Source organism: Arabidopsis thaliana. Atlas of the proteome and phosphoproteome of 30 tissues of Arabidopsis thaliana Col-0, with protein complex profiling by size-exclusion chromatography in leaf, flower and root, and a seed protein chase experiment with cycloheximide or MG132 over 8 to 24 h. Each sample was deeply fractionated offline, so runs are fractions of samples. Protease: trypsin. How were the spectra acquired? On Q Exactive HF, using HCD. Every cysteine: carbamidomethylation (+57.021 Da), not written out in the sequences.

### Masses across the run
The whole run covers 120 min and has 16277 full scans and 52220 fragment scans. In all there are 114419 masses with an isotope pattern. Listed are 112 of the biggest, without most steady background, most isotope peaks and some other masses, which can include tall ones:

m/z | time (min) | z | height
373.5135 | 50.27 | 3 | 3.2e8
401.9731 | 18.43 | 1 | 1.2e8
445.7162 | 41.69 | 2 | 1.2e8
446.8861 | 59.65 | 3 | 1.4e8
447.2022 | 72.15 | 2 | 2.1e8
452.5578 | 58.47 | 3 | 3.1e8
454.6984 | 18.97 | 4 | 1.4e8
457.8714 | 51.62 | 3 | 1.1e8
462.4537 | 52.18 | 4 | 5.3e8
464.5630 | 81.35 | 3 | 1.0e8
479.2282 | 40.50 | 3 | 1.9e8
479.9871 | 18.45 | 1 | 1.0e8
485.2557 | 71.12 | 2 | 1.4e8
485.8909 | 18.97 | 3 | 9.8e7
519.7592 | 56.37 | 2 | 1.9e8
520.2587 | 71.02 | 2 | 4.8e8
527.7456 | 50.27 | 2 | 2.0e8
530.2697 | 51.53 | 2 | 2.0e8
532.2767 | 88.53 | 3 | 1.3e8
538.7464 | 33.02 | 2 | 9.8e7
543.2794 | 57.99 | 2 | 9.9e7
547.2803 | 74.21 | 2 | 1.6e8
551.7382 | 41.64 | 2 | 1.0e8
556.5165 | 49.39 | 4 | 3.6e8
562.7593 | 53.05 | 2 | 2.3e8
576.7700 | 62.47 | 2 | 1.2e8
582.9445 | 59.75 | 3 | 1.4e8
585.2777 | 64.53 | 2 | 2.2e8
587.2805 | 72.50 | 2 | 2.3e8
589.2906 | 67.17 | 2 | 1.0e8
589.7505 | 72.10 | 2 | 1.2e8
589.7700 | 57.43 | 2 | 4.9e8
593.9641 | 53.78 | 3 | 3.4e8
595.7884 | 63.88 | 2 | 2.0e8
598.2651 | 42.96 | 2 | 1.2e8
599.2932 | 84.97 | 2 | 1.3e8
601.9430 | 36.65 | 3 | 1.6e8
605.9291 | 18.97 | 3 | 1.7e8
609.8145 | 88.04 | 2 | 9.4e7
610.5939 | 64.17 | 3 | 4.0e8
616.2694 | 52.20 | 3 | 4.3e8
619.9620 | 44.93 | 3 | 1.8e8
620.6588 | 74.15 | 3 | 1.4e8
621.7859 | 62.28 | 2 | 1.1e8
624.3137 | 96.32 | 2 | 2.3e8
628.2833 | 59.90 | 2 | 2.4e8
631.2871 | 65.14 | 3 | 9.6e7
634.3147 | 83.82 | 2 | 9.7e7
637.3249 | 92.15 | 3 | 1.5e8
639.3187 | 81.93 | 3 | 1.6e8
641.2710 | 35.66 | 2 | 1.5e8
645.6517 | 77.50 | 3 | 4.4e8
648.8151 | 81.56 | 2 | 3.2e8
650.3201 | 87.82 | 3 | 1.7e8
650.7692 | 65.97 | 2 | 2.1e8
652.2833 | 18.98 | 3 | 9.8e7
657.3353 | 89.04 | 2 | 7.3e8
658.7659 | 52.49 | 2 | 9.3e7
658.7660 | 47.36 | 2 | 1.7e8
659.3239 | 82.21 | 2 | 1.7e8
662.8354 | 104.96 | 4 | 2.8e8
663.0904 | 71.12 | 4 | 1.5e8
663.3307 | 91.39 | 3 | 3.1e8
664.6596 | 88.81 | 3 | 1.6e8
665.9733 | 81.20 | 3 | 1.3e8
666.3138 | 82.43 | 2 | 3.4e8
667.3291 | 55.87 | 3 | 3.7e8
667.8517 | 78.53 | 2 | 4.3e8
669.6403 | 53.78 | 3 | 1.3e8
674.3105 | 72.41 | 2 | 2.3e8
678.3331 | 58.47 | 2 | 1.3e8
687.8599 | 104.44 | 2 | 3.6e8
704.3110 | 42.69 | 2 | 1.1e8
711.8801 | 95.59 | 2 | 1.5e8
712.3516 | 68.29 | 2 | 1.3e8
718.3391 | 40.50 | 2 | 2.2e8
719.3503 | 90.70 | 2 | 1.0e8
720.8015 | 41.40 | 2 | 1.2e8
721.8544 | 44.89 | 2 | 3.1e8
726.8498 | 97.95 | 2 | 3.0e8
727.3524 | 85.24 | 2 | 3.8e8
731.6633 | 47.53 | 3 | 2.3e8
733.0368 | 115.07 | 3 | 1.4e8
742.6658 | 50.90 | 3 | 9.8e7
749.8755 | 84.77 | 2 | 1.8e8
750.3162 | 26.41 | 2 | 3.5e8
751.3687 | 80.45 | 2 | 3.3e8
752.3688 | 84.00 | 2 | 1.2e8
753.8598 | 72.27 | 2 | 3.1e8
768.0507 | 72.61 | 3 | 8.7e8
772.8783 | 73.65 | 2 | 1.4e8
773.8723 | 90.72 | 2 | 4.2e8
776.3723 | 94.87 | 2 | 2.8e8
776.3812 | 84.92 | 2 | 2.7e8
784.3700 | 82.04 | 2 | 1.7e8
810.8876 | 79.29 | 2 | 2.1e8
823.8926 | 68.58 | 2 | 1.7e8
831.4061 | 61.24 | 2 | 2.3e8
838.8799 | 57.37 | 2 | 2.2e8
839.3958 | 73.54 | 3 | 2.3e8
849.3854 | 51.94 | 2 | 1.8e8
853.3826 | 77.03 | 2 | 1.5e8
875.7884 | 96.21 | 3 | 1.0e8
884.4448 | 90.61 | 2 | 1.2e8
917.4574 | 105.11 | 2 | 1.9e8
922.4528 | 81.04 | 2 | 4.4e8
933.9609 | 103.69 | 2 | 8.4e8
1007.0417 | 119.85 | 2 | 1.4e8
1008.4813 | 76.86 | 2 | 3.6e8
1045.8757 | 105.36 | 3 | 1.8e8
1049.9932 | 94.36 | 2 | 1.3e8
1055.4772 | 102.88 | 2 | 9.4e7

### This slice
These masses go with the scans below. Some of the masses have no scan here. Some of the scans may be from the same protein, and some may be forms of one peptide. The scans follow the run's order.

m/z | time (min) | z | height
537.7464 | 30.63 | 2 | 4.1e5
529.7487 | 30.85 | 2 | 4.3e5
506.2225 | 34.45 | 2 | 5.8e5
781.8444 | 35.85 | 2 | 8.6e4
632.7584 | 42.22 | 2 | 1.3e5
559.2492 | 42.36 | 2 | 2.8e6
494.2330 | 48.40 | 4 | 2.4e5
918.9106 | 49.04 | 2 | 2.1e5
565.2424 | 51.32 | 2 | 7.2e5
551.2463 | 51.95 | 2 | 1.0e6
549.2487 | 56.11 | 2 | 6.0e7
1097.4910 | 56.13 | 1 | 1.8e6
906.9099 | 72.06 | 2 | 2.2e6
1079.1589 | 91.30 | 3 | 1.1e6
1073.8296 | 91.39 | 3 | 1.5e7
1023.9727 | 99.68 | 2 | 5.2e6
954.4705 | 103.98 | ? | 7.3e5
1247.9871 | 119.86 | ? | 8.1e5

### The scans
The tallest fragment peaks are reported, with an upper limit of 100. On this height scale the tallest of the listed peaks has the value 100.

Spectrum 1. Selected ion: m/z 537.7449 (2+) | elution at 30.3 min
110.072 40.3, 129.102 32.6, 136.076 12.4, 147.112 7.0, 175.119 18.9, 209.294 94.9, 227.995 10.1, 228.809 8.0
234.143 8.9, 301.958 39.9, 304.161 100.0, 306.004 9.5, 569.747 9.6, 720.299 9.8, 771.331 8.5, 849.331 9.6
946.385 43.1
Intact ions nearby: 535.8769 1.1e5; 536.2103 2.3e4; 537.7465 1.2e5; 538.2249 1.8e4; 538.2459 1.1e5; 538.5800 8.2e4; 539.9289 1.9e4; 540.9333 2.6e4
Peak annotations:
| m/z | ion |
|---|---|
| 175.119 | y1 |
| 304.161 | y2 |
| 720.299 | y5 |
| 849.331 | y6 |
| 946.385 | y7 |
| 771.331 | b6 |
Match: KPEDWDER - very strong

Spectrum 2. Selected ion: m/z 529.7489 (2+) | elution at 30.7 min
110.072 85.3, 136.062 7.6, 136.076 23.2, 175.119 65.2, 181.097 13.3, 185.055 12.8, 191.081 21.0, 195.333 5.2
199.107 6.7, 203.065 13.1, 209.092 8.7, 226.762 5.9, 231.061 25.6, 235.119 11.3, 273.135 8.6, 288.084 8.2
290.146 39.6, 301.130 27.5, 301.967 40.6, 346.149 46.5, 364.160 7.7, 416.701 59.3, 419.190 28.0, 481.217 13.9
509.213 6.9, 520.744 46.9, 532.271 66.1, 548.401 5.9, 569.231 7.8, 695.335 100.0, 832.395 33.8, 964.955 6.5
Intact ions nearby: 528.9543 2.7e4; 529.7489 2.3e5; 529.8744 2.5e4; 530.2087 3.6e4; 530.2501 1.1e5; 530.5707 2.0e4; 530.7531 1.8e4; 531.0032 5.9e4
Peak annotations:
| m/z | ion |
|---|---|
| 175.119 | y1 |
| 290.146 | y2 |
| 419.190 | y3 |
| 532.271 | y4 |
| 695.335 | y5 |
| 832.395 | y6 |
| 416.701 | y6 2+ |
| 364.160 | b3 |
| 209.092 | b2-H2O |
| 346.149 | b3-H2O |
| 509.213 | b4-H2O |
| 199.107 | a2 |
| 520.744 | precursor-H2O 2+ |
| 235.119 | PH internal |
| 273.135 | HY-CO internal |
| 301.130 | HY internal |
| 110.072 | immonium H |
| 136.076 | immonium Y |
Match: EPHYIEDR - very strong

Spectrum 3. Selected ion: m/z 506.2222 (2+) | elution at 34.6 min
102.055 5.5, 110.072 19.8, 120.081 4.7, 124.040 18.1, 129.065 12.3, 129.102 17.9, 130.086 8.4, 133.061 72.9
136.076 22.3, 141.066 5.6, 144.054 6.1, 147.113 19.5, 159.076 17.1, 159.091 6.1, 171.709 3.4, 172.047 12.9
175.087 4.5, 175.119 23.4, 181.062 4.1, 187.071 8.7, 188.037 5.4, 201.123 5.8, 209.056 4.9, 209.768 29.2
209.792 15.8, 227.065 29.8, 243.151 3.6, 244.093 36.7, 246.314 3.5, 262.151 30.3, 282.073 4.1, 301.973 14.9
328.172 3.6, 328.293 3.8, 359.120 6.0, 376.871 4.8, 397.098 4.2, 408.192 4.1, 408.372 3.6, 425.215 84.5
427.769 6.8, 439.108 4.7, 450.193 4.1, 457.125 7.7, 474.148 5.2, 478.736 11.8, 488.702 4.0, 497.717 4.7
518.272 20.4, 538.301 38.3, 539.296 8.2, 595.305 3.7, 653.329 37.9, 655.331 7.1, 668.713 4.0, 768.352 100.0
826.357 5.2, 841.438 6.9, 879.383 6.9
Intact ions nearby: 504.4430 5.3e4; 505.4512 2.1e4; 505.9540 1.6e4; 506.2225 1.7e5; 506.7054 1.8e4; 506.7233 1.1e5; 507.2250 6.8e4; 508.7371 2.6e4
Peak annotations:
| m/z | ion |
|---|---|
| 175.119 | y1 |
| 262.151 | y2 |
| 425.215 | y3 |
| 538.301 | y4 |
| 653.329 | y5 |
| 768.352 | y6 |
| 244.093 | b2 |
| 359.120 | b3 |
| 474.148 | b4 |
| 408.192 | y3-NH3 |
| 879.383 | y7-NH3 |
| 227.065 | b2-NH3 |
| 457.125 | b4-NH3 |
| 136.076 | immonium Y |
Match: DQDDIYSR - strong

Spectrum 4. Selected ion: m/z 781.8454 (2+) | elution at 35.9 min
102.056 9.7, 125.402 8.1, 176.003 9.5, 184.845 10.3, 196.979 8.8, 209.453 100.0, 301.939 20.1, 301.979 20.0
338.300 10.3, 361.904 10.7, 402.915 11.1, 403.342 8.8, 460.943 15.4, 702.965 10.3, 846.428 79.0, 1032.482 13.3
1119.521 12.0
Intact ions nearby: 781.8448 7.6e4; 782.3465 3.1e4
Peak annotations:
| m/z | ion |
|---|---|
| 846.428 | y8 |
| 1032.482 | y10 |
| 1119.521 | y11 |
| 102.056 | a1 |
Match: EGEQSGEPSLGESEK - weak

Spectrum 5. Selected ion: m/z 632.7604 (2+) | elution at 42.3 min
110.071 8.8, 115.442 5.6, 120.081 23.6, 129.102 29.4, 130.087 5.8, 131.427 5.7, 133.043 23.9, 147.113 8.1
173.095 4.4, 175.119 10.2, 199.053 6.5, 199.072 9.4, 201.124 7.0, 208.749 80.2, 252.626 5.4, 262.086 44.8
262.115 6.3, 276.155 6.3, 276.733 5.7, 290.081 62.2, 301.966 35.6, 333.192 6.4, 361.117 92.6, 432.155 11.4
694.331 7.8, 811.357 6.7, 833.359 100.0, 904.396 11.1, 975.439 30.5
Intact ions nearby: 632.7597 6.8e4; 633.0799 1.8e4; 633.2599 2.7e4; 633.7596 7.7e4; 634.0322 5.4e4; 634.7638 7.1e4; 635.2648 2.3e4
Peak annotations:
| m/z | ion |
|---|---|
| 147.113 | y1 |
| 333.192 | y2 |
| 833.359 | y7 |
| 904.396 | y8 |
| 975.439 | y9 |
| 290.081 | b2 |
| 361.117 | b3 |
| 432.155 | b4 |
| 129.102 | y1-H2O |
| 130.087 | y1-NH3 |
| 133.043 | a1 |
| 262.086 | a2 |
Match: CEAAPGCGEWK - very strong

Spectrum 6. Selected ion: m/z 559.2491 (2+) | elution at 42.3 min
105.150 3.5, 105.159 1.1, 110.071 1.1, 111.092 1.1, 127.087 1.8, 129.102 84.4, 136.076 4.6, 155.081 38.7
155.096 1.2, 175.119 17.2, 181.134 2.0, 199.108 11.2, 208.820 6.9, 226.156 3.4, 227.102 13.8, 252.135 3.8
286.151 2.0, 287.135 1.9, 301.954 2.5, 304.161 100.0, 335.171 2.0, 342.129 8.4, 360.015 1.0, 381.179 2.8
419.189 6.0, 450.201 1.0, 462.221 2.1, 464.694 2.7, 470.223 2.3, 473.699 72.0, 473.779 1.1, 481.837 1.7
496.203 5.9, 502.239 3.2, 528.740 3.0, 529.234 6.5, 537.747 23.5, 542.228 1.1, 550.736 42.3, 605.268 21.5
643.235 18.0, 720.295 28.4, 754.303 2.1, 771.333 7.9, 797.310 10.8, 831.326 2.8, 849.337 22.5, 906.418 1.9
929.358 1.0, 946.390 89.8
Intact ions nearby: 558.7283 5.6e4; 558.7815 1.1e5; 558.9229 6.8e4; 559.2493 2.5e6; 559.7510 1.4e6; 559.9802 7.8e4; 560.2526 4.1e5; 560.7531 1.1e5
Against scan 1, the neutral mass is about 43.01 Da heavier. The peaks in common include that scan's y1, y2, y5, y6 and y7.
Peak annotations:
| m/z | ion |
|---|---|
| 175.119 | y1 |
| 304.161 | y2 |
| 419.189 | y3 |
| 605.268 | y4 |
| 720.295 | y5 |
| 849.337 | y6 |
| 946.390 | y7 |
| 473.699 | y7 2+ |
| 286.151 | y2-H2O |
| 287.135 | y2-NH3 |
| 831.326 | y6-H2O |
| 929.358 | y7-NH3 |
| 464.694 | y7-H2O 2+ |
| 252.135 | b2-NH3 |
| 381.179 | b3-NH3 |
| 496.203 | b4-NH3 |
| 797.310 | b6-NH3 |
| 550.736 | precursor-NH3 2+ |
| 199.108 | PE-CO internal |
| 227.102 | PE internal |
| 342.129 | PED internal |
| 643.235 | PEDWD internal |
Match: [Carbamyl]-KPEDWDER - strong

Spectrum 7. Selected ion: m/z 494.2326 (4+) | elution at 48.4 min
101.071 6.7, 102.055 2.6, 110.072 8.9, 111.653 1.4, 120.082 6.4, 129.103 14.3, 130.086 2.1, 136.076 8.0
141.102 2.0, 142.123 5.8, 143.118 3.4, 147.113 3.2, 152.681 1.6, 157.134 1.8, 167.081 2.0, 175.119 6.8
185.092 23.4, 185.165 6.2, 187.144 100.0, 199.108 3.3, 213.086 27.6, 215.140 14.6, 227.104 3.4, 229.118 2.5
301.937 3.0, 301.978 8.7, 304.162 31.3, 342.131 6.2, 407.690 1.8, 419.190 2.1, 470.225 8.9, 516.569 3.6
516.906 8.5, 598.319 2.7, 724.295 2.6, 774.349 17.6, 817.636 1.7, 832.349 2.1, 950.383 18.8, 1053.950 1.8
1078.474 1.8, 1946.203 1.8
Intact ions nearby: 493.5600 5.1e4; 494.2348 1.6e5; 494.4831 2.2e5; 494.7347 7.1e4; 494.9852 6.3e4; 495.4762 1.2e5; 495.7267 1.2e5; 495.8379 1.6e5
Compared with scan 6, this peptide measures about 856.42 Da heavier. The peaks in common include that scan's y1, y2 and y3.
Peak annotations:
| m/z | ion |
|---|---|
| 175.119 | y1 |
| 304.162 | y2 |
| 419.190 | y3 |
| 724.295 | y5 |
| 950.383 | y7 |
| 1078.474 | y8 |
| 774.349 | y12 2+ |
| 516.569 | y12 3+ |
| 215.140 | b2 |
| 187.144 | a2 |
| 185.092 | PD-CO internal |
| 199.108 | PE-CO internal |
| 213.086 | PD internal |
| 227.104 | PE internal |
| 342.131 | DPE internal |
| 470.225 | PEDK internal |
| 598.319 | PEDKK internal |
| 102.055 | immonium E |
Match: TIPDPEDKKPEDW[Trp->Kynurenin]DER - strong

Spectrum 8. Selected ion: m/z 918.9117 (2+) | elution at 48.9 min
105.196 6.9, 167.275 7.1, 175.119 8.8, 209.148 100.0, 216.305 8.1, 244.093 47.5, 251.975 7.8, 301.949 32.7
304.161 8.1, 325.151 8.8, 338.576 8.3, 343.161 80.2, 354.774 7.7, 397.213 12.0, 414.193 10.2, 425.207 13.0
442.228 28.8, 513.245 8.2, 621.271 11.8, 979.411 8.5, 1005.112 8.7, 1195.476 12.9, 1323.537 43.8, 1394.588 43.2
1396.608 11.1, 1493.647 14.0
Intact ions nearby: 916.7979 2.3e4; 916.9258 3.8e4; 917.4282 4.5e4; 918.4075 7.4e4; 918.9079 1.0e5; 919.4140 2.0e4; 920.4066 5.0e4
Peak annotations:
| m/z | ion |
|---|---|
| 175.119 | y1 |
| 304.161 | y2 |
| 621.271 | y5 |
| 979.411 | y8 |
| 1195.476 | y10 |
| 1323.537 | y12 |
| 1394.588 | y13 |
| 1493.647 | y14 |
| 244.093 | b2 |
| 343.161 | b3 |
| 442.228 | b4 |
| 325.151 | b3-H2O |
| 425.207 | b4-NH3 |
Match: QDVVAGADTTEQGMEER selected as M+1 - very strong

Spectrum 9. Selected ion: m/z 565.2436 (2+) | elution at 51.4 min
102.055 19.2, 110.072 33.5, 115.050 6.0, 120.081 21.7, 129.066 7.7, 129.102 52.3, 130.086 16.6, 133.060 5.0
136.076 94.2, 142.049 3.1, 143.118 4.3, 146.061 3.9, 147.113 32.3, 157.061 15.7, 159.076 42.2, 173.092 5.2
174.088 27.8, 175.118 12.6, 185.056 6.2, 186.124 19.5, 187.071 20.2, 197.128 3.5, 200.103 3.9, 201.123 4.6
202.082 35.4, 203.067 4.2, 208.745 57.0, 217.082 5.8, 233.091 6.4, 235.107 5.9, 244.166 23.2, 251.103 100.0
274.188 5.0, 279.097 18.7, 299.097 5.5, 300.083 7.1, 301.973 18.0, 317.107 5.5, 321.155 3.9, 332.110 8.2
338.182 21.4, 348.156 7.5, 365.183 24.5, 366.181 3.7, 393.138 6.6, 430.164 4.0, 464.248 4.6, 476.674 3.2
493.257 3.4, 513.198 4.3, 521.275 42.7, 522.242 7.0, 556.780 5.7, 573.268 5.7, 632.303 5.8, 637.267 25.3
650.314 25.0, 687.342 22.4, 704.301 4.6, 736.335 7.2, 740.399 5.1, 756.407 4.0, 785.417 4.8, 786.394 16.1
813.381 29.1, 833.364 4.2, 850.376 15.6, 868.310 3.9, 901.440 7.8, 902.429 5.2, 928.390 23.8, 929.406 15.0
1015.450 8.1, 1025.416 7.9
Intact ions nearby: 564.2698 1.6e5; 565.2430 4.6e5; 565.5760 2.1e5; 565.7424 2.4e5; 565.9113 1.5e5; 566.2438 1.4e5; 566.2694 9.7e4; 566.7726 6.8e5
Peak annotations:
| m/z | ion |
|---|---|
| 147.113 | y1 |
| 365.183 | y2 |
| 464.248 | y3 |
| 521.275 | y4 |
| 650.314 | y5 |
| 813.381 | y6 |
| 928.390 | y7 |
| 1015.450 | y8 |
| 202.082 | b2 |
| 317.107 | b3 |
| 129.102 | y1-H2O |
| 130.086 | y1-NH3 |
| 348.156 | y2-NH3 |
| 632.303 | y5-H2O |
| 185.056 | b2-NH3 |
| 299.097 | b3-H2O |
| 300.083 | b3-NH3 |
| 174.088 | a2 |
| 102.055 | immonium E |
| 136.076 | immonium Y |
Match: NSDYEGVW[Dioxidation]K - strong

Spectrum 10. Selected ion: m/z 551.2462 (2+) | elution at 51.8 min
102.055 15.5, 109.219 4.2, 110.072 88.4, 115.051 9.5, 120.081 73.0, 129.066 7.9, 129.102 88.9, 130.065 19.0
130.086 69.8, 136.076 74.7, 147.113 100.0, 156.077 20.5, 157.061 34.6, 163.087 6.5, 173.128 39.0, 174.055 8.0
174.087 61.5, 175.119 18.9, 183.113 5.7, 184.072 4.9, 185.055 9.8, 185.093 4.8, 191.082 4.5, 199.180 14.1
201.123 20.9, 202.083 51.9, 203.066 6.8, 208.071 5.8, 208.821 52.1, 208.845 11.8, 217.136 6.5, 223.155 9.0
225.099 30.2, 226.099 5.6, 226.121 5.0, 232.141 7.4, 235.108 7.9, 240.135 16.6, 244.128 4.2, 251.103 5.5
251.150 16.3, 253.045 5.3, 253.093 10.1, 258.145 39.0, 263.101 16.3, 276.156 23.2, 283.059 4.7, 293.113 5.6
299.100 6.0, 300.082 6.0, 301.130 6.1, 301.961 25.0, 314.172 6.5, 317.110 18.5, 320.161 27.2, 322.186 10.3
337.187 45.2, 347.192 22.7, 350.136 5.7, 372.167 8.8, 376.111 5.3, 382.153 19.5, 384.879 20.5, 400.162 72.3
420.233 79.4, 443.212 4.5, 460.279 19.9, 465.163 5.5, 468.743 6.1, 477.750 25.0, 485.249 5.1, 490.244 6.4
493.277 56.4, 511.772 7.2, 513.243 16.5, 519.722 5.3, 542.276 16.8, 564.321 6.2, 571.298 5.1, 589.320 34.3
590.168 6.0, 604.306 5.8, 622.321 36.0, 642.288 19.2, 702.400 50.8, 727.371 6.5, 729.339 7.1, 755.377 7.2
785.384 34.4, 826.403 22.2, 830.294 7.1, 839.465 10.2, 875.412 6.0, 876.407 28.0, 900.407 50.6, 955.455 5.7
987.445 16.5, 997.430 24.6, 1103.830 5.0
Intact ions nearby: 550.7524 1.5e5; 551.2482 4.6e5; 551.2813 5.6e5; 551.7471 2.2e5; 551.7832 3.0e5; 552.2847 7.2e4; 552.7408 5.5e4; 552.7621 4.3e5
Compared with scan 9, this peptide measures about 27.99 Da lighter. Shared peaks include scan 9's b2, b3 and y1. Moved by the same mass: scan 9's y2 to 337.187, y4 to 493.277, y5 to 622.321, y6 to 785.384, y7 to 900.407.
Peak annotations:
| m/z | ion |
|---|---|
| 147.113 | y1 |
| 337.187 | y2 |
| 493.277 | y4 |
| 622.321 | y5 |
| 785.384 | y6 |
| 900.407 | y7 |
| 987.445 | y8 |
| 202.083 | b2 |
| 317.110 | b3 |
| 129.102 | y1-H2O |
| 130.086 | y1-NH3 |
| 320.161 | y2-NH3 |
| 604.306 | y5-H2O |
| 184.072 | b2-H2O |
| 185.055 | b2-NH3 |
| 299.100 | b3-H2O |
| 300.082 | b3-NH3 |
| 174.087 | a2 |
| 350.136 | YEG internal |
| 465.163 | DYEG internal |
| 102.055 | immonium E |
| 136.076 | immonium Y |
Match: NSDYEGVW[Trp->Kynurenin]K - strong

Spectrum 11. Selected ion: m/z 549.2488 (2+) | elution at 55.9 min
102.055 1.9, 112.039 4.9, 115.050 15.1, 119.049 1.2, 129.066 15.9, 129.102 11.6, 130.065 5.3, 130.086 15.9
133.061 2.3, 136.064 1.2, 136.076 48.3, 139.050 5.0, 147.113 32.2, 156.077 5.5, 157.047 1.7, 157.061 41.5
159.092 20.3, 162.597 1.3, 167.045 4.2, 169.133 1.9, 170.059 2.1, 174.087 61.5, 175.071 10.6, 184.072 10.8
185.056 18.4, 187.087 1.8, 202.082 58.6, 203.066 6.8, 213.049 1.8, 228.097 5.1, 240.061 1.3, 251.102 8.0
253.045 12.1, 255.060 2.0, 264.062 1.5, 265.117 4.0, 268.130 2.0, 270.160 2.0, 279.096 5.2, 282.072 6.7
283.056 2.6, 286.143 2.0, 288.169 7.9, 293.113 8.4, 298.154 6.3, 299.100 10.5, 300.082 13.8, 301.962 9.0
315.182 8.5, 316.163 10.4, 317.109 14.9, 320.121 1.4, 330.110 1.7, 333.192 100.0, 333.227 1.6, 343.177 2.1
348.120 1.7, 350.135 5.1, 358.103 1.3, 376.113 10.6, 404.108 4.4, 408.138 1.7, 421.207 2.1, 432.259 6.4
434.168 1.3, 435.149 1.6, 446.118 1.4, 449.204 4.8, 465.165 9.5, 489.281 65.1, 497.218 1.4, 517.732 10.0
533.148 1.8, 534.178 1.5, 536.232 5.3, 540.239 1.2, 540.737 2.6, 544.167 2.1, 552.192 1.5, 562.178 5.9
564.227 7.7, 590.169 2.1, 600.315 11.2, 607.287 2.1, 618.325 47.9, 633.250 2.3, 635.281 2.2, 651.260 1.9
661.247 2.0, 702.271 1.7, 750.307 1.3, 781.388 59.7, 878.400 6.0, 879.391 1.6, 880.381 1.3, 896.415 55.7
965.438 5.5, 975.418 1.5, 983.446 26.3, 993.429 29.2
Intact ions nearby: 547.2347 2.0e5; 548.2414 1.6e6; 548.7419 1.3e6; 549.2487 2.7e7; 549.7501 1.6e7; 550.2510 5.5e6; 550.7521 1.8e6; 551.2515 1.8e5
Compared with scan 10, the neutral mass is about 3.99 Da lighter. The peaks in common include that scan's b2, b3 and y1. Moved by the same mass: scan 10's y2 to 333.192, y4 to 489.281, y5 to 618.325, y6 to 781.388, y7 to 896.415.
Peak annotations:
| m/z | ion |
|---|---|
| 147.113 | y1 |
| 333.192 | y2 |
| 432.259 | y3 |
| 489.281 | y4 |
| 618.325 | y5 |
| 781.388 | y6 |
| 896.415 | y7 |
| 983.446 | y8 |
| 202.082 | b2 |
| 317.109 | b3 |
| 129.102 | y1-H2O |
| 130.086 | y1-NH3 |
| 315.182 | y2-H2O |
| 316.163 | y2-NH3 |
| 600.315 | y5-H2O |
| 878.400 | y7-H2O |
| 879.391 | y7-NH3 |
| 965.438 | y8-H2O |
| 184.072 | b2-H2O |
| 185.056 | b2-NH3 |
| 299.100 | b3-H2O |
| 300.082 | b3-NH3 |
| 174.087 | a2 |
| 540.239 | precursor-H2O 2+ |
| 540.737 | precursor-NH3 2+ |
| 175.071 | SD-CO internal |
| 203.066 | SD internal |
| 251.102 | DY-CO internal |
| 265.117 | YE-CO internal |
| 279.096 | DY internal |
| 293.113 | YE internal |
| 343.177 | GVW internal |
| 350.135 | YEG internal |
| 408.138 | DYE internal |
| 449.204 | YEGV internal |
| 465.165 | DYEG internal |
| 102.055 | immonium E |
| 136.076 | immonium Y |
| 159.092 | immonium W |
Match: NSDYEGVWK - very strong

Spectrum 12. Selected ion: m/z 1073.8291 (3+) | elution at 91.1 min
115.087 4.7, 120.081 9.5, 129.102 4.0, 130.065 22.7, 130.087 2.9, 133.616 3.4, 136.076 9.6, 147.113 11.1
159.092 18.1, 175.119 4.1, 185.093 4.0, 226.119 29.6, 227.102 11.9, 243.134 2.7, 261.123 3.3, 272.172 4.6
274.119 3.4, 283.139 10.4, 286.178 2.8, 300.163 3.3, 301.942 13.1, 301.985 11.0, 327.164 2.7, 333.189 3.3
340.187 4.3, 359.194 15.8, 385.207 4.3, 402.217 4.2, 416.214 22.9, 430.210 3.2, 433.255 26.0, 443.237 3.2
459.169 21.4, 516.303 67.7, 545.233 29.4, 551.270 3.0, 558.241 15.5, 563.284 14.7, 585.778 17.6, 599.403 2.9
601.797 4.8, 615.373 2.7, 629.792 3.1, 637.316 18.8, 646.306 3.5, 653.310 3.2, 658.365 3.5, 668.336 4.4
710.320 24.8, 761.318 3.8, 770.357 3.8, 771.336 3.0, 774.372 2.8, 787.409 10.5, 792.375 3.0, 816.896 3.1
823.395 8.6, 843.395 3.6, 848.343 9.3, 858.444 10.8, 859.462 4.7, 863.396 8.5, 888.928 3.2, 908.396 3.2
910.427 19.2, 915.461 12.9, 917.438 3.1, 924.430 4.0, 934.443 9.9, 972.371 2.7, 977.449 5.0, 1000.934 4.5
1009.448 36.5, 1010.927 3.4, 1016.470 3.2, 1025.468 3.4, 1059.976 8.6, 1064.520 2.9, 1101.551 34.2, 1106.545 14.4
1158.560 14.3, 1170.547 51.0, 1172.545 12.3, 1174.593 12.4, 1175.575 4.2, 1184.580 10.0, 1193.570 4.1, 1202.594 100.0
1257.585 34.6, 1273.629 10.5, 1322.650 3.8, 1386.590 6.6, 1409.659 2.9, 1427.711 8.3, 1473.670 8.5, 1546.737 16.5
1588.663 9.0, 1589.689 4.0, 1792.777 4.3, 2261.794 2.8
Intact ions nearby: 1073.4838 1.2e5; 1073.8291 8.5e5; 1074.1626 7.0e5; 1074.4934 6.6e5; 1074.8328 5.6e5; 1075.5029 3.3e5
Peak annotations:
| m/z | ion |
|---|---|
| 147.113 | y1 |
| 359.194 | y3 |
| 416.214 | y4 |
| 563.284 | y5 |
| 710.320 | y6 |
| 823.395 | y7 |
| 910.427 | y8 |
| 1170.547 | y10 |
| 585.778 | y10 2+ |
| 1257.585 | y11 |
| 1473.670 | y13 |
| 1588.663 | y14 |
| 1792.777 | y16 |
| 1009.448 | y18 2+ |
| 1059.976 | y19 2+ |
| 433.255 | b3 |
| 658.365 | b5 |
| 787.409 | b6 |
| 858.444 | b7 |
| 915.461 | b8 |
| 1101.551 | b9 |
| 551.270 | b9 2+ |
| 1202.594 | b10 |
| 601.797 | b10 2+ |
| 1427.711 | b12 |
| 917.438 | b16 2+ |
| 1025.468 | b18 2+ |
| 129.102 | y1-H2O |
| 130.087 | y1-NH3 |
| 1106.545 | y10-CH4SO |
| 1409.659 | y13-CH4SO |
| 977.449 | y18-CH4SO 2+ |
| 1000.934 | y18-NH3 2+ |
| 385.207 | b6-H2O 2+ |
| 1184.580 | b10-H2O |
| 1016.470 | b18-H2O 2+ |
| 1174.593 | a10 |
| 185.093 | SP internal |
| 226.119 | PQ internal |
| 261.123 | PY internal |
| 283.139 | PQG internal |
| 327.164 | TPQ internal |
| 430.210 | PQGF internal |
| 545.233 | PQGFD internal |
| 120.081 | immonium F |
| 136.076 | immonium Y |
| 159.092 | immonium W |
Match: YLRPQEAGWTPQGFDSESPYSIM[Oxidation]FGPDK - very strong

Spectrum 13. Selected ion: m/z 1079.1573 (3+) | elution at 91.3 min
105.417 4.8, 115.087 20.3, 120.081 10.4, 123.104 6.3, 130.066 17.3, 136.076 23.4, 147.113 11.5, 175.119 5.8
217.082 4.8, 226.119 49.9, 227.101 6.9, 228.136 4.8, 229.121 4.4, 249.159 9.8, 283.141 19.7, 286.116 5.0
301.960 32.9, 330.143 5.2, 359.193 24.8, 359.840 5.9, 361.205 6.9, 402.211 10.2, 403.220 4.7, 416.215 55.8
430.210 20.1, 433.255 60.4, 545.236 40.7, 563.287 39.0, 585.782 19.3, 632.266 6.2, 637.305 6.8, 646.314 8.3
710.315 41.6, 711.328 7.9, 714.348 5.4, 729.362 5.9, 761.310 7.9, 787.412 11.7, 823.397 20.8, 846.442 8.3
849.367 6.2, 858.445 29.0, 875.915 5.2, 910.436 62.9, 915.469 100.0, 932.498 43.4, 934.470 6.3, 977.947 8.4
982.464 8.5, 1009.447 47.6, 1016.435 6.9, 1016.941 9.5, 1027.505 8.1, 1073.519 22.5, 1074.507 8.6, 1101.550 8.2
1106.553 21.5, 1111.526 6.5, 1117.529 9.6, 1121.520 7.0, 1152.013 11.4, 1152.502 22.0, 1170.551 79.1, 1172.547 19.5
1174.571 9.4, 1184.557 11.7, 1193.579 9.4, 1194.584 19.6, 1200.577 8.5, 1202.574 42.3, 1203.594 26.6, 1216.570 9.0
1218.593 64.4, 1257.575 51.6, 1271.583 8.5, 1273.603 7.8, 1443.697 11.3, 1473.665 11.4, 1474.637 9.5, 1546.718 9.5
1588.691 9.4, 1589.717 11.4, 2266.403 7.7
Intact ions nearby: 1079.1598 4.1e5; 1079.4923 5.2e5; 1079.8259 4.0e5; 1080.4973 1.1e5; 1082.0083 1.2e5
Against scan 12, this peptide measures about 15.98 Da heavier. Shared peaks include scan 12's y7, y8, y10, y10 2+, y11, y13, y14 and y18 2+. Shifted by that mass: that scan's b9 to 1117.529, b10 to 1218.593, b12 to 1443.697.
Peak annotations:
| m/z | ion |
|---|---|
| 147.113 | y1 |
| 359.193 | y3 |
| 416.215 | y4 |
| 563.287 | y5 |
| 710.315 | y6 |
| 823.397 | y7 |
| 910.436 | y8 |
| 1073.519 | y9 |
| 1170.551 | y10 |
| 585.782 | y10 2+ |
| 1257.575 | y11 |
| 1473.665 | y13 |
| 1588.691 | y14 |
| 1009.447 | y18 2+ |
| 433.255 | b3 |
| 787.412 | b6 |
| 858.445 | b7 |
| 915.469 | b8 |
| 1117.529 | b9 |
| 1218.593 | b10 |
| 1443.697 | b12 |
| 846.442 | y8-CH4SO |
| 1106.553 | y10-CH4SO |
| 1193.579 | y11-CH4SO |
| 1152.013 | y20-H2O 2+ |
| 1152.502 | y20-NH3 2+ |
| 1200.577 | b10-H2O |
| 249.159 | a2 |
| 217.082 | SE internal |
| 226.119 | PQ internal |
| 283.141 | PQG internal |
| 430.210 | PQGF internal |
| 545.236 | PQGFD internal |
| 632.266 | PQGFDS internal |
| 120.081 | immonium F |
| 136.076 | immonium Y |
Match: YLRPQEAGW[Oxidation]TPQGFDSESPYSIM[Oxidation]FGPDK - moderate

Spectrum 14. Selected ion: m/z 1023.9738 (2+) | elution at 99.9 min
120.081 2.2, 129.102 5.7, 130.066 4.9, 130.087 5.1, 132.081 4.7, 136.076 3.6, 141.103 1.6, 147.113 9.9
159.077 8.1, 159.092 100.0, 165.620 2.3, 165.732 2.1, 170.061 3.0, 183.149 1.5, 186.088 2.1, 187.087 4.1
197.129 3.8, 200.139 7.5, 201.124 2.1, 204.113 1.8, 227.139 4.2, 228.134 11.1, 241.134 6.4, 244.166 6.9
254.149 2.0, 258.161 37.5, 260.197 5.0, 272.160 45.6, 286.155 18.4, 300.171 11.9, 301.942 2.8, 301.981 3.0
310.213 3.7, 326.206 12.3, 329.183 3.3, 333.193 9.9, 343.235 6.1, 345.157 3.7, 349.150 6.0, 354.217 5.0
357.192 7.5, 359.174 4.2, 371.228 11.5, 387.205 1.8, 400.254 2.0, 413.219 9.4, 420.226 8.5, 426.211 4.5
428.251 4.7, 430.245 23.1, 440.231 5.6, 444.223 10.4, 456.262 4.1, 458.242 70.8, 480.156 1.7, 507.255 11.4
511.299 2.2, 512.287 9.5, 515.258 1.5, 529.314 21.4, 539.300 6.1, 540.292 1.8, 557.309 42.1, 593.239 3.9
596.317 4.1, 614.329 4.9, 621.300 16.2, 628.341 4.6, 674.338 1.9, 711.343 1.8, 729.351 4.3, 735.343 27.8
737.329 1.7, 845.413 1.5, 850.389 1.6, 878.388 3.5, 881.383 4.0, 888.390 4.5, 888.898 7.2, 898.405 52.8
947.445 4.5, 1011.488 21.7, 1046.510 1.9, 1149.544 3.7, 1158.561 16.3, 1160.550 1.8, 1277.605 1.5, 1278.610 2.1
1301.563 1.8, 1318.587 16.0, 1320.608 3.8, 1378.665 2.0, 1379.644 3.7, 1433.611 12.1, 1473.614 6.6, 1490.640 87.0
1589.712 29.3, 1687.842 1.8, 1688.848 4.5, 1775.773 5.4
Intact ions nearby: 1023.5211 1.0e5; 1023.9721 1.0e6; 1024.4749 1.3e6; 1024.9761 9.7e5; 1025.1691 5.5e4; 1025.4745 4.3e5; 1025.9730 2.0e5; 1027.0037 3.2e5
Peak annotations:
| m/z | ion |
|---|---|
| 147.113 | y1 |
| 333.193 | y2 |
| 420.226 | y3 |
| 507.255 | y4 |
| 621.300 | y5 |
| 735.343 | y6 |
| 898.405 | y7 |
| 1011.488 | y8 |
| 1158.561 | y9 |
| 1318.587 | y10 |
| 1433.611 | y11 |
| 1490.640 | y12 |
| 1589.712 | y13 |
| 1775.773 | y14 |
| 888.390 | y14 2+ |
| 159.077 | b2 |
| 272.160 | b3 |
| 458.242 | b4 |
| 557.309 | b5 |
| 614.329 | b6 |
| 729.351 | b7 |
| 1149.544 | b10 |
| 129.102 | y1-H2O |
| 130.087 | y1-NH3 |
| 881.383 | y7-NH3 |
| 1301.563 | y10-NH3 |
| 1473.614 | y12-NH3 |
| 254.149 | b3-H2O |
| 440.231 | b4-H2O |
| 539.300 | b5-H2O |
| 596.317 | b6-H2O |
| 711.343 | b7-H2O |
| 244.166 | a3 |
| 430.245 | a4 |
| 529.314 | a5 |
| 258.161 | WV-CO internal |
| 286.155 | WV internal |
| 300.171 | IW internal |
| 357.192 | GIW internal |
| 456.262 | GIWV internal |
| 480.156 | GDCF internal |
| 120.081 | immonium F |
| 136.076 | immonium Y |
| 159.092 | immonium W |
| 888.898 | y14 2+ iso1 |
Match: TGIWVGDCFIYNNSSWK - very strong

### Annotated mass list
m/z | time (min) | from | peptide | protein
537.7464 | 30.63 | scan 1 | KPEDWDER | CNX1 (or a close relative)
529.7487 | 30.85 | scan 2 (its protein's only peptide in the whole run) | EPHYIEDR | ATSPEN2 (rests on one peptide)
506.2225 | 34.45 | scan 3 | DQDDIYSR | -
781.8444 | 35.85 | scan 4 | EGEQSGEPSLGESEK (uncertain) | DCD (Development and Cell Death) domain protein (F4IUS3), if the peptide is right
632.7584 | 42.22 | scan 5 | CEAAPGCGEWK | CNX1 (or a close relative)
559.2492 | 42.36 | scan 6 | [Carbamyl]-KPEDWDER | CNX1 (or a close relative)
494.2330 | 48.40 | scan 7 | TIPDPEDKKPEDW[Trp->Kynurenin]DER | CNX1 (or a close relative)
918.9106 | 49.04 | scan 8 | QDVVAGADTTEQGMEER selected as M+1 | DCD (Development and Cell Death) domain protein (F4IUS3)
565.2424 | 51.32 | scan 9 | NSDYEGVW[Dioxidation]K | CNX1
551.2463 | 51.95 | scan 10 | NSDYEGVW[Trp->Kynurenin]K | CNX1
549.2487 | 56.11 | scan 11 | NSDYEGVWK | CNX1
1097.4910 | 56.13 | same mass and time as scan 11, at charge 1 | NSDYEGVWK | CNX1
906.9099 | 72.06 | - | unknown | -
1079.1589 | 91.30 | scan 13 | YLRPQEAGW[Oxidation]TPQGFDSESPYSIM[Oxidation]FGPDK (uncertain) | CNX1, if the peptide is right
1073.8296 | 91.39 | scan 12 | YLRPQEAGWTPQGFDSESPYSIM[Oxidation]FGPDK | CNX1
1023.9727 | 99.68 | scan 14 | TGIWVGDCFIYNNSSWK | At3g15980 (or a close relative)
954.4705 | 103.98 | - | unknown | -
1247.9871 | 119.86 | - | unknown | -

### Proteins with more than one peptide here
- Scans 1, 5, 6, 7, 9, 10, 11 and 12: 5 peptides of Calnexin homolog 1 (CNX1, P29402). These scans cover residues 48-56, 115-142, 222-237 and 307-317 of its 530 residues. 3 of the peptides could also come from a close relative. Scan 13 may belong here too.